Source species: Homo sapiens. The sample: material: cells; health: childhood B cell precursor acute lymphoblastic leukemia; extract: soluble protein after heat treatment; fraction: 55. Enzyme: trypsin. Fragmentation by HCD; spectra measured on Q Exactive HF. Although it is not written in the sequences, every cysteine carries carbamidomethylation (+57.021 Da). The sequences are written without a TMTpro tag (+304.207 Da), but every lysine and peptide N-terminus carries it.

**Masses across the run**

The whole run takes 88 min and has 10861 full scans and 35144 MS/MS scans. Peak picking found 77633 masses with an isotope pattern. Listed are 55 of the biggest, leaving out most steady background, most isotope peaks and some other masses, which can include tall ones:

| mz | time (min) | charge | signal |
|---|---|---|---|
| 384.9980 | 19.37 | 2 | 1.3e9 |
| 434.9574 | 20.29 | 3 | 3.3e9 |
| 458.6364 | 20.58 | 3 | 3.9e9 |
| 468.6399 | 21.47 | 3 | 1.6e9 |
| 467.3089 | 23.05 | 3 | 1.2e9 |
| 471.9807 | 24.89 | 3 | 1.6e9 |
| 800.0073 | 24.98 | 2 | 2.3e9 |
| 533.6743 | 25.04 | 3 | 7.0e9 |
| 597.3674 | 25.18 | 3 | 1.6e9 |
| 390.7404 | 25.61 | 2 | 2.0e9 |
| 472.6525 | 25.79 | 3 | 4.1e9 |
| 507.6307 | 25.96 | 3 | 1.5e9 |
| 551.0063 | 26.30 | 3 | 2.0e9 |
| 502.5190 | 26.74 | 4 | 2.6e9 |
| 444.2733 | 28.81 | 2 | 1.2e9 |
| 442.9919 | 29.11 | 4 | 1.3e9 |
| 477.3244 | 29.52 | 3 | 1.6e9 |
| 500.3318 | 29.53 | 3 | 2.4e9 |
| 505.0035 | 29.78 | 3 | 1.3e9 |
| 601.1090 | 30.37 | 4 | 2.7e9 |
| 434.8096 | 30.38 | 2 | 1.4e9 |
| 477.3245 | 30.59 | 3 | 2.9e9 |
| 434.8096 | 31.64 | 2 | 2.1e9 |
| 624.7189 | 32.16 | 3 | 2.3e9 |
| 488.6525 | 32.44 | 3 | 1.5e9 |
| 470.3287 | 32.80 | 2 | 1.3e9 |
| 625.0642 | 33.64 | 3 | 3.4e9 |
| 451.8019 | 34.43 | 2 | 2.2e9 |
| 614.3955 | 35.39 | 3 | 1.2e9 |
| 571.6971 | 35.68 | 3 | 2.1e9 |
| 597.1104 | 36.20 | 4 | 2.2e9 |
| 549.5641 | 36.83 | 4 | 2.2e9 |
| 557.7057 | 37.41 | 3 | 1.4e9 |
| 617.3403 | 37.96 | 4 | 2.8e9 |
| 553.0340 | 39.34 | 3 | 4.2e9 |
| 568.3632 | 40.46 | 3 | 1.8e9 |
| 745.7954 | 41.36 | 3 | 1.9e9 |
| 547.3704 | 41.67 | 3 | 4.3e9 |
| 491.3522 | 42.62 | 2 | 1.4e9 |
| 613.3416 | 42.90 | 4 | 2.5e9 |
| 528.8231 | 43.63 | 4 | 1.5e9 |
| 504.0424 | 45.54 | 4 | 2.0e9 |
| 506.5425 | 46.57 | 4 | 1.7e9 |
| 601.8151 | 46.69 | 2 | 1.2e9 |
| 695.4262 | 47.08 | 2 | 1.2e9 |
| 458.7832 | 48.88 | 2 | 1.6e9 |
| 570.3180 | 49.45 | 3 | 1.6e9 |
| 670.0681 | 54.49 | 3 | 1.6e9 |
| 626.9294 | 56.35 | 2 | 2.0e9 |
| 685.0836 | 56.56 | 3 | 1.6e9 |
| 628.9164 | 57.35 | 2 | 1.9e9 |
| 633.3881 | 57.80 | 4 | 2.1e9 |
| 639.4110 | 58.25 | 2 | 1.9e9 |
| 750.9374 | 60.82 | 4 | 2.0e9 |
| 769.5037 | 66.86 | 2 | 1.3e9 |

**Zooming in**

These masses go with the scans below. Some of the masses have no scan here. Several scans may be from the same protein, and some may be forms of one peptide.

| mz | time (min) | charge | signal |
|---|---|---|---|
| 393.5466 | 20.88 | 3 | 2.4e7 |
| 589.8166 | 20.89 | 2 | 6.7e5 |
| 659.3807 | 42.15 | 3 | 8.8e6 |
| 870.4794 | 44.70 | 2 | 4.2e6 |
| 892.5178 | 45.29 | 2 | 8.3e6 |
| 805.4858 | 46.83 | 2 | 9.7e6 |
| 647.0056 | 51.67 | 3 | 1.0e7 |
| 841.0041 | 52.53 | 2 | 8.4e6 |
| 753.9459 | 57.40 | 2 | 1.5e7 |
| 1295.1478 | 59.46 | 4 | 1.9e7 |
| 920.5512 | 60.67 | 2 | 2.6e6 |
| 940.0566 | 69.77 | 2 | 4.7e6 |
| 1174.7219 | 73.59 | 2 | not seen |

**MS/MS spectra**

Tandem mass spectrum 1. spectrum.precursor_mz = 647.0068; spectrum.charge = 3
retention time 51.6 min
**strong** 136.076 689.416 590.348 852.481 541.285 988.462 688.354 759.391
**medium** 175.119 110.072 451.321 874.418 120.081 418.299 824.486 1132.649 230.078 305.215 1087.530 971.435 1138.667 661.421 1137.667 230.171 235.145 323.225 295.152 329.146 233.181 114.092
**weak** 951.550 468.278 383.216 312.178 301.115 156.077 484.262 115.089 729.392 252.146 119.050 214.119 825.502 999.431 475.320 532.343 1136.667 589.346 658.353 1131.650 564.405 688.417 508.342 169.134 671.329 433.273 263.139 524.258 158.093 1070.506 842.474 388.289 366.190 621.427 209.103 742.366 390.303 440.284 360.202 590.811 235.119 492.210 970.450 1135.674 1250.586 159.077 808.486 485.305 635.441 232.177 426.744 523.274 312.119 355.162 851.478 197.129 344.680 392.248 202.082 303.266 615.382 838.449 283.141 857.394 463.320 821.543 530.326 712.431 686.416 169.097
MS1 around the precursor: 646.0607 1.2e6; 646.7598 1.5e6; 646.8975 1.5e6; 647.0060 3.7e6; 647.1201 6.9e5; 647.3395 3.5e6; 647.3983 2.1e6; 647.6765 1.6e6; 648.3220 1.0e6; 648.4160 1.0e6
Matched peaks:
ion	m/z
y1 +R	175.119
y2 +H	312.178
y3 +A	383.216
y4 +T	484.262
y5 +G	541.285
y6 +F	688.354
y6++	344.680
y7 +A	759.391
y8 +D	874.418
y9 +N	988.462
y10 +V	1087.530
y11 +Y	1250.586
b1 +L	418.299
b2 +G	475.320
b3 +D	590.348
b4 +V	689.416
b5 +Y	852.481
b6 +V	951.550
y1-NH3	158.093
y2-NH3	295.152
y3-NH3	366.190
y5-H2O	523.274
y5-NH3	524.258
y6-NH3	671.329
y7-NH3	742.366
y8-NH3	857.394
y9-H2O	970.450
y9-NH3	971.435
y10-NH3	1070.506
a1	390.303
a4	661.421
a5	824.486
int GT	159.077
int ND-CO	202.082
int AH	209.103
int VN	214.119
int ND	230.078
int VY-CO	235.145
int VY	263.139
int NDA	301.115
int VND	329.146
int YVND	492.210
immonium H	110.072
immonium F	120.081
immonium Y	136.076
intact tag	305.215
Match: LGDVYVNDAFGTAHR (99%)

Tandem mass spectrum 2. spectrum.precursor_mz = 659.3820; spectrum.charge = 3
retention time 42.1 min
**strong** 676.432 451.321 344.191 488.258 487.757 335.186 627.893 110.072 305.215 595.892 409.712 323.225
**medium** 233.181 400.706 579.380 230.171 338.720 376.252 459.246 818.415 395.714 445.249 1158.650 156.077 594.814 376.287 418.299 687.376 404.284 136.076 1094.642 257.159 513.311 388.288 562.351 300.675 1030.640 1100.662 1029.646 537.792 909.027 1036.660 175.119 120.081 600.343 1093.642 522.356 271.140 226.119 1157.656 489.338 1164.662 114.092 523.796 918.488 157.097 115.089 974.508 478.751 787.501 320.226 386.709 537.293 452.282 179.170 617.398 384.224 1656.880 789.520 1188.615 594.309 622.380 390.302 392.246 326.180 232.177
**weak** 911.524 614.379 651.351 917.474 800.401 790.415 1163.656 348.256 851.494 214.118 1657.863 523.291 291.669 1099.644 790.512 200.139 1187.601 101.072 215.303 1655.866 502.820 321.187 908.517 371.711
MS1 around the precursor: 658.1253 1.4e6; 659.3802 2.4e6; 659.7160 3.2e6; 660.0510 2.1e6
Matched peaks:
ion	m/z
y1 +K	451.321
y2 +Q	579.380
y3 +P	676.432
y3++	338.720
y4 +L	789.520
y5++ +N	452.282
b1 +A	376.252
b2 +H	513.311
b2++	257.159
b3 +S	600.343
b3++	300.675
b4 +S	687.376
b4++	344.191
b5 +M	818.415
b5++	409.712
b6++ +V	459.246
b7 +G	974.508
b7++	487.757
b8++ +V	537.293
b9++ +N	594.309
y2-NH3	562.351
b3-H2O++	291.669
b4-H2O++	335.186
b5-H2O	800.401
b5-H2O++	400.706
b7-H2O++	478.751
a1	348.256
int VG	157.097
int VN	214.118
int PQ	226.119
int GVN	271.140
int GVNL	384.224
immonium Q	101.072
immonium H	110.072
intact tag	305.215
b7++ M+1	488.258
Match: AHSSMVGVNLPQK (99%)

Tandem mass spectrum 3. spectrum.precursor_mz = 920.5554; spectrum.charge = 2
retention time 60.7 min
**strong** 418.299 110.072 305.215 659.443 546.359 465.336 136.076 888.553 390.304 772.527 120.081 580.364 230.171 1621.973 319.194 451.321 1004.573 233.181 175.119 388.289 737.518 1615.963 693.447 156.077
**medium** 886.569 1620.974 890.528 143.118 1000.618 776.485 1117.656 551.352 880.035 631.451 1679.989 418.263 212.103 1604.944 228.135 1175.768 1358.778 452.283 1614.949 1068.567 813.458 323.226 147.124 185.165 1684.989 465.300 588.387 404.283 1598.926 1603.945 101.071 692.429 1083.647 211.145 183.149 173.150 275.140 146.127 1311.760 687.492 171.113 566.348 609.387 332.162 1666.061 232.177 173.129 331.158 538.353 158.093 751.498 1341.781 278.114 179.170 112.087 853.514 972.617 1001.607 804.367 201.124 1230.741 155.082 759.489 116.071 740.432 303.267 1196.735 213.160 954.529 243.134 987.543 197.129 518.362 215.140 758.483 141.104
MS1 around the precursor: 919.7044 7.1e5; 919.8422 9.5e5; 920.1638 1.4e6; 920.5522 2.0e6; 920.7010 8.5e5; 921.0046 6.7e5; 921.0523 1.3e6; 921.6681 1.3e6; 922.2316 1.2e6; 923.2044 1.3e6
Matched peaks: no assignments
Match: no reliable match

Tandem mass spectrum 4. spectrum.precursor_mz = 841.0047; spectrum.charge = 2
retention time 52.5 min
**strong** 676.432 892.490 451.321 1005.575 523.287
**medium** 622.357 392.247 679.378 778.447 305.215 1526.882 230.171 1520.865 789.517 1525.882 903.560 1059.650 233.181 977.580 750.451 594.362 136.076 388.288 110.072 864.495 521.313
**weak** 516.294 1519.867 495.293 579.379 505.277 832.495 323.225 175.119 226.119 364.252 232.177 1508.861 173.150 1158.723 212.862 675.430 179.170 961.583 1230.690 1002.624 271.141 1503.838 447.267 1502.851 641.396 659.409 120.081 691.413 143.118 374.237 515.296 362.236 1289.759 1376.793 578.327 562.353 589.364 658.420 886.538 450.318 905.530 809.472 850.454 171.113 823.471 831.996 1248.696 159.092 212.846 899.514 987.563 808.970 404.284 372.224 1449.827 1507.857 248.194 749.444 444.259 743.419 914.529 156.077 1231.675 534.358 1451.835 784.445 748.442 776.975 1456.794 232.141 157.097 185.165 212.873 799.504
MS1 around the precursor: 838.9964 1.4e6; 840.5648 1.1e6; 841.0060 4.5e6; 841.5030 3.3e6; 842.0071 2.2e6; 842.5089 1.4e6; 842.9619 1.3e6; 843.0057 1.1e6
Against scan 2, this peptide measures about 295.13 Da lighter. Shared peaks include scan 2's y1, y2, y3 and y4. Shifted by that mass: that scan's b4 to 392.247 (b1 here), b5 to 523.287 (b2 here), b7 to 679.378 (b4 here).
Matched peaks:
ion	m/z
y1 +K	451.321
y2 +Q	579.379
y3 +P	676.432
y4 +L	789.517
y5 +N	903.560
y6 +V	1002.624
y7 +G	1059.650
y8 +V	1158.723
y9 +M	1289.759
b1 +S	392.247
b2 +M	523.287
b3 +V	622.357
b4 +G	679.378
b5 +V	778.447
b6 +N	892.490
b7 +L	1005.575
b9 +PQ	1230.690
y2-NH3	562.353
y3-H2O	658.420
y3-NH3	659.409
y5-NH3	886.538
b2-H2O	505.277
b7-H2O	987.563
a1	364.252
a2	495.293
a3	594.362
a5	750.451
a6	864.495
a7	977.580
precursor-H2O++	831.996
precursor-NH3++	832.495
int VG	157.097
int PQ	226.119
int GVN	271.141
intact tag	305.215
Match: SMVGVNLPQK (99%)

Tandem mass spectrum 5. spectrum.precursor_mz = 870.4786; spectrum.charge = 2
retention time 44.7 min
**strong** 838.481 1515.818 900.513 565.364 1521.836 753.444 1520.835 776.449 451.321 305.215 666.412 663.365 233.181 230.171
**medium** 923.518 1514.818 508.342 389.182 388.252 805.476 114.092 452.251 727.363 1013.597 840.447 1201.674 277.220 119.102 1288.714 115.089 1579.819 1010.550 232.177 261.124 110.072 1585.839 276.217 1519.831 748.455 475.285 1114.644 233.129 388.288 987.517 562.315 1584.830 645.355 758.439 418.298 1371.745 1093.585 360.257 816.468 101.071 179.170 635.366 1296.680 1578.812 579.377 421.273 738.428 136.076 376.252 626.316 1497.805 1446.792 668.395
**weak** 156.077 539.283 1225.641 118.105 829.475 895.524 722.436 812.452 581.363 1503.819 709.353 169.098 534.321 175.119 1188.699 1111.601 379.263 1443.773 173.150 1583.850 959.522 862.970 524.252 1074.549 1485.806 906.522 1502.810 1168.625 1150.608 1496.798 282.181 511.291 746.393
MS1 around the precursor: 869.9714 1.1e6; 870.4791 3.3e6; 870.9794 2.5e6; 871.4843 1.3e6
Matched peaks:
ion	m/z
y1 +K	451.321
y2 +G	508.342
y3 +G	565.364
y4 +T	666.412
y5 +S	753.444
y6 +F	900.513
y7 +I	1013.597
y8 +T	1114.644
y9 +S	1201.674
y10 +S	1288.714
b1 +M[Oxidation]	452.251
b2 +S	539.283
b3 +S	626.316
b4 +T	727.363
b5 +I	840.447
b6 +F	987.517
b7 +S	1074.549
b2-CH4SO	475.285
b3-CH4SO	562.315
b4-CH4SO	663.365
b4-H2O	709.353
b5-CH4SO	776.449
b6-CH4SO	923.518
b7-CH4SO	1010.550
b8-CH4SO	1111.601
b9-CH4SO	1168.625
b10-CH4SO	1225.641
a2	511.291
a5	812.452
a6	959.522
precursor-CH4SO++	838.481
intact tag	305.215
Match: M[Oxidation]SSTIFSTGGK (99%)

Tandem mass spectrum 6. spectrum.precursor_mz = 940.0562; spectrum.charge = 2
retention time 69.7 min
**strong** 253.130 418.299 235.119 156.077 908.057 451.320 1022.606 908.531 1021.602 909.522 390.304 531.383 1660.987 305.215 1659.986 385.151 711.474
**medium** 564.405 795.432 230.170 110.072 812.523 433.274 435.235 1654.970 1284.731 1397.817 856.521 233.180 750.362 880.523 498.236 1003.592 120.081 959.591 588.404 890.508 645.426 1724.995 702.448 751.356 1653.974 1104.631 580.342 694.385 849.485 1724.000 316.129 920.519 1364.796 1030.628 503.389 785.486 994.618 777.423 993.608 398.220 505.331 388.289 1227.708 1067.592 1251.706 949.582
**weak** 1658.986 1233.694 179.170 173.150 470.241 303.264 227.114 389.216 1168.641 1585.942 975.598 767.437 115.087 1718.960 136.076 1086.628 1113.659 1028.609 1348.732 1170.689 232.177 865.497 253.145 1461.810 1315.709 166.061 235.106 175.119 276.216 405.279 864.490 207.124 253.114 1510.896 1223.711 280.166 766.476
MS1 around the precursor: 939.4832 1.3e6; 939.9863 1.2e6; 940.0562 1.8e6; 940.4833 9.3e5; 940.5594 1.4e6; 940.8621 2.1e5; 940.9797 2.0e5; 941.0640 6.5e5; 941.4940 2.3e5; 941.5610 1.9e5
Matched peaks:
ion	m/z
y1 +K	451.320
y2 +L	564.405
y3 +F	711.474
y4 +T	812.523
y5 +F	959.591
y6 +A	1030.628
y10	1348.732
y11 +I	1461.810
b1 +I	418.299
b2 +I	531.383
b3 +G	588.404
b4 +G	645.426
b5 +G	702.448
b6 +M[Oxidation]	849.485
b7 +A	920.519
b8 +F	1067.592
b9 +T	1168.641
b10 +F	1315.709
y7-CH4SO	1113.659
y8-CH4SO	1170.689
y9-CH4SO	1227.708
y10-CH4SO	1284.731
y11-CH4SO	1397.817
b6-CH4SO	785.486
b7-CH4SO	856.521
b8-CH4SO	1003.592
b10-CH4SO	1251.706
b11-CH4SO	1364.796
a1	390.304
a2	503.389
precursor-CH4SO++	908.057
immonium F	120.081
intact tag	305.215
Match: IIGGGM[Oxidation]AFTFLK (99%)

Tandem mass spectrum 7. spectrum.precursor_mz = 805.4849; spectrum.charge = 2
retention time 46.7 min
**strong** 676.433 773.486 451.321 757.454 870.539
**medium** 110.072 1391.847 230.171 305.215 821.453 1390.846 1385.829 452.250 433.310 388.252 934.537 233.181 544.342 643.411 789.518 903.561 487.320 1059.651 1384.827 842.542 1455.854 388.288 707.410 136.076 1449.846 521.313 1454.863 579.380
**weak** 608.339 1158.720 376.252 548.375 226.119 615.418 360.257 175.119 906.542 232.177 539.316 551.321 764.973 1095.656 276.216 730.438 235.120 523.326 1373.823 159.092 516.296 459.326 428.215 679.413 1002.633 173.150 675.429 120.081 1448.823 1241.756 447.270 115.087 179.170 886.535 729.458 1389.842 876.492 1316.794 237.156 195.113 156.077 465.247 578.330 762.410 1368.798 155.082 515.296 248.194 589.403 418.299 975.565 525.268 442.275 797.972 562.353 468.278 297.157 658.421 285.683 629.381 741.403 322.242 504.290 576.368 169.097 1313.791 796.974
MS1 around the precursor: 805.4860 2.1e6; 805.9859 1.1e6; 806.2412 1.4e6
Compared with scan 4, the neutral mass is about 71.04 Da lighter. Recurring here: that scan's y1, y2, y3, y4, y5, y6, y7 and y8. Shifted by that mass: scan 4's b2 to 452.250 (b1 here), b3 to 551.321 (b2 here), b4 to 608.339 (b3 here), b5 to 707.410 (b4 here), b6 to 821.453 (b5 here).
Matched peaks:
ion	m/z
y1 +K	451.321
y2 +Q	579.380
y3 +P	676.433
y4 +L	789.518
y5 +N	903.561
y6 +V	1002.633
y7 +G	1059.651
y8 +V	1158.720
b1 +M[Oxidation]	452.250
b2 +V	551.321
b3 +G	608.339
b4 +V	707.410
b5 +N	821.453
b6 +L	934.537
y1-H2O	433.310
y2-NH3	562.353
y3-H2O	658.421
y5-NH3	886.535
b2-CH4SO	487.320
b3-CH4SO	544.342
b4-CH4SO	643.411
b5-CH4SO	757.454
b6-CH4SO	870.539
b8-CH4SO	1095.656
a2	523.326
a4	679.413
a6	906.542
precursor-CH4SO++	773.486
precursor-NH3++	796.974
intact tag	305.215
Match: M[Oxidation]VGVNLPQK (99%)

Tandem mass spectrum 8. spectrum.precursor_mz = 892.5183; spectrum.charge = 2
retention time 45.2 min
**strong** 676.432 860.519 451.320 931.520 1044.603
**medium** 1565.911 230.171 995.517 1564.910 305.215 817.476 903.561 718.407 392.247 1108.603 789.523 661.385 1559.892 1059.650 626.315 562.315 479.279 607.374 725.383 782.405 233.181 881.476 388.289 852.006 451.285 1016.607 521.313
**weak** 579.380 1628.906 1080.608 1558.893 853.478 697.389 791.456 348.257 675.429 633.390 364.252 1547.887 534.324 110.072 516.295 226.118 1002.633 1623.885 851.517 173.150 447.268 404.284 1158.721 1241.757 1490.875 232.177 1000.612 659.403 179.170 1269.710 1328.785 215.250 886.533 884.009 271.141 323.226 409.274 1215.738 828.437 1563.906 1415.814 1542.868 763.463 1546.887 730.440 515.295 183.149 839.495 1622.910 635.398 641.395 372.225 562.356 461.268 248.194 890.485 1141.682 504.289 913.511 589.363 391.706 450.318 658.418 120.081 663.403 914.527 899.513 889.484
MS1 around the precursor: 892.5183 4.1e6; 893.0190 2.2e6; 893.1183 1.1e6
Relative to scan 7, the neutral mass is about 174.07 Da heavier. Shared peaks include that scan's y1, y2, y3, y4, y5, y6, y7 and y8. Moved by the same mass: that scan's b1 to 626.315 (b3 here), b2 to 725.383 (b4 here), b3 to 782.405 (b5 here), b4 to 881.476 (b6 here), b5 to 995.517 (b7 here).
Matched peaks:
ion	m/z
y1 +K	451.320
y2 +Q	579.380
y3 +P	676.432
y4 +L	789.523
y5 +N	903.561
y6 +V	1002.633
y7 +G	1059.650
y8 +V	1158.721
b1 +S	392.247
b2 +S	479.279
b3 +M[Oxidation]	626.315
b4 +V	725.383
b5 +G	782.405
b6 +V	881.476
b7 +N	995.517
b8 +L	1108.603
y2-NH3	562.356
y3-H2O	658.418
y3-NH3	659.403
y5-NH3	886.533
y8-NH3	1141.682
y9-CH4SO	1241.757
y10-CH4SO	1328.785
b2-H2O	461.268
b3-CH4SO	562.315
b4-CH4SO	661.385
b5-CH4SO	718.407
b6-CH4SO	817.476
b7-CH4SO	931.520
b8-CH4SO	1044.603
b10-CH4SO	1269.710
a1	364.252
a2	451.285
a4	697.389
a6	853.478
a8	1080.608
precursor-CH4SO++	860.519
precursor-NH3++	884.009
int PQ	226.118
int GVN	271.141
intact tag	305.215
Match: SSM[Oxidation]VGVNLPQK (99%)

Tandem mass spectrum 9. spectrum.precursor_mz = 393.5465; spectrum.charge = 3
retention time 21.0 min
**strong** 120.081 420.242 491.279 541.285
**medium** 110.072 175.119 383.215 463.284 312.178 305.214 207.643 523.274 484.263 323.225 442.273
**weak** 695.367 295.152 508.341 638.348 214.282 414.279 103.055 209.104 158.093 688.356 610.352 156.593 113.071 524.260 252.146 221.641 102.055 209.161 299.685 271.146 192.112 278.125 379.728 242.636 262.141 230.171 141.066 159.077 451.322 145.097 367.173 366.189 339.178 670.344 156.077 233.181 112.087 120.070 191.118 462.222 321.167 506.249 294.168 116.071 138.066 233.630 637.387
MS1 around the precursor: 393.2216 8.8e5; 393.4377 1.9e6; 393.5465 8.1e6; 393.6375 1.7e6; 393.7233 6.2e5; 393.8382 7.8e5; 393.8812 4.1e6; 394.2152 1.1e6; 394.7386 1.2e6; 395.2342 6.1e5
Against scan 1, this peptide measures about 760.38 Da lighter. The peaks in common include that scan's y1, y2, y3, y4, y5 and y6.
Matched peaks:
ion	m/z
y1 +R	175.119
y2 +H	312.178
y2++	156.593
y3 +A	383.215
y3++	192.112
y4 +T	484.263
y4++	242.636
y5 +G	541.285
y5++	271.146
y6 +F	688.356
b1 +D	420.242
b2 +A	491.279
b3 +F	638.348
b4 +G	695.367
y1-NH3	158.093
y2-H2O	294.168
y2-NH3	295.152
y3-NH3	366.189
y4-H2O++	233.630
y5-H2O	523.274
y5-NH3	524.260
y5-H2O++	262.141
y6-H2O	670.344
a2	463.284
a3	610.352
int GT-H2O	141.066
int GT	159.077
int AH	209.104
int GTAH	367.173
immonium H	110.072
immonium R-NH3	112.087
immonium F	120.081
intact tag	305.214
Match: DAFGTAHR (99%)

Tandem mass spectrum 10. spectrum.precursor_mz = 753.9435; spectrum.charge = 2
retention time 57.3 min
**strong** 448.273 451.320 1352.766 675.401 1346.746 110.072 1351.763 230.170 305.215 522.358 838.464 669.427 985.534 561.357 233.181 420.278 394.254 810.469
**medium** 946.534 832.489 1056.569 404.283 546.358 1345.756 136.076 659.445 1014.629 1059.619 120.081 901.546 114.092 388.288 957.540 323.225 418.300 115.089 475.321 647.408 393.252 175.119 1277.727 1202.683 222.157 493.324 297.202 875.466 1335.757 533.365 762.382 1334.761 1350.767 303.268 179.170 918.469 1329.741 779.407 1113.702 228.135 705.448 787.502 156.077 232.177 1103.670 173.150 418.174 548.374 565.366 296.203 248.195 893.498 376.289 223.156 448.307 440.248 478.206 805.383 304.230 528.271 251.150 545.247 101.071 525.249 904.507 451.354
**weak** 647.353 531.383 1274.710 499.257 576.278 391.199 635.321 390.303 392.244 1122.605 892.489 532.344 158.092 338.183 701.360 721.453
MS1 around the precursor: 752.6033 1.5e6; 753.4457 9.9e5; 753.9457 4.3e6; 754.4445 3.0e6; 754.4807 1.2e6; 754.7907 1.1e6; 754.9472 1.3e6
Matched peaks:
ion	m/z
y1 +K	451.320
y2 +A	522.358
y3 +F	669.427
y4 +Y	832.489
y5 +N	946.534
y6 +L	1059.619
b1 +E[Methyl]	448.273
b2 +L	561.357
b3 +N	675.401
b4 +Y	838.464
b5 +F	985.534
b6 +A	1056.569
a1	420.278
a2	533.365
a3	647.408
a4	810.469
a5	957.540
int LNY	391.199
immonium F	120.081
immonium Y	136.076
intact tag	305.215
Match: E[Methyl]LNYFAK (90%)

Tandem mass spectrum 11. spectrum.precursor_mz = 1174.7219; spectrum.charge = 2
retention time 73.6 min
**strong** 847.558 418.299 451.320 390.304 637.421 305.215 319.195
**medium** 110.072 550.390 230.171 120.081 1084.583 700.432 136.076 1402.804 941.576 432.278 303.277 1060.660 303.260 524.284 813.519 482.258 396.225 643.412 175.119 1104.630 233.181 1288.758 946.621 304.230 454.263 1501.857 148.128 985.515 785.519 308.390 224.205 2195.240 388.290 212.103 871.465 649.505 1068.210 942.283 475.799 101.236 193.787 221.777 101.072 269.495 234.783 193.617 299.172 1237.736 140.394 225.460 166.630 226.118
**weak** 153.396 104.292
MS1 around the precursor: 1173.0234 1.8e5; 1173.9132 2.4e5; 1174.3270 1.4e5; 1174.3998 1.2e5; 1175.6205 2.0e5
Matched peaks:
ion	m/z
y1 +K	451.320
y2 +V	550.390
y3 +S	637.421
y5 +PI	847.558
y6 +V	946.621
y7 +N	1060.660
b1 +L	418.299
b3 +PQ	643.412
b4 +G	700.432
b5 +L	813.519
b6 +Q	941.576
b7 +Y	1104.630
b9 +AL	1288.758
b10 +N	1402.804
b11 +V	1501.857
a1	390.304
a5	785.519
int PQ	226.118
int QGL	299.172
int PQGL	396.225
int PQGLQ	524.284
immonium Q	101.072
immonium Y	136.076
intact tag	305.215
Match: LPQGLQYALNVPISVK (99%)

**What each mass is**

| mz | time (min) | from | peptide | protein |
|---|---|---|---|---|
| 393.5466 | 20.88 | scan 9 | DAFGTAHR | PGK1 (or a close relative) |
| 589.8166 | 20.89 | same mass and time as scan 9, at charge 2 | DAFGTAHR | PGK1 (or a close relative) |
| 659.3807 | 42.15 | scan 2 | AHSSMVGVNLPQK | PGK1 |
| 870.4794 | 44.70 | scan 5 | M[Oxidation]SSTIFSTGGK | PAK2 |
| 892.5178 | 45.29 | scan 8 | SSM[Oxidation]VGVNLPQK | PGK1 |
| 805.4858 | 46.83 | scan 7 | M[Oxidation]VGVNLPQK | PGK1 |
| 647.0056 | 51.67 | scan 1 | LGDVYVNDAFGTAHR | PGK1 (or a close relative) |
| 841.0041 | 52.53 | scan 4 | SMVGVNLPQK | PGK1 |
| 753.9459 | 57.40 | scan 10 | E[Methyl]LNYFAK | PGK1 |
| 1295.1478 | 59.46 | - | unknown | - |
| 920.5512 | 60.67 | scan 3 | unknown | - |
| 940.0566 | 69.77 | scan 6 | IIGGGM[Oxidation]AFTFLK | PGK1 |
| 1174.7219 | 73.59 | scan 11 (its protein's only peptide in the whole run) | LPQGLQYALNVPISVK | ZNF148 (rests on one peptide) |

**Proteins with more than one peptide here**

- Scans 1, 2, 4, 6, 7, 8, 9 and 10: 8 peptides of Phosphoglycerate kinase 1 (PGK1, P00558). These scans cover residues 157-184, 193-199 and 235-246 of its 417 residues. 2 of the peptides could also come from a close relative.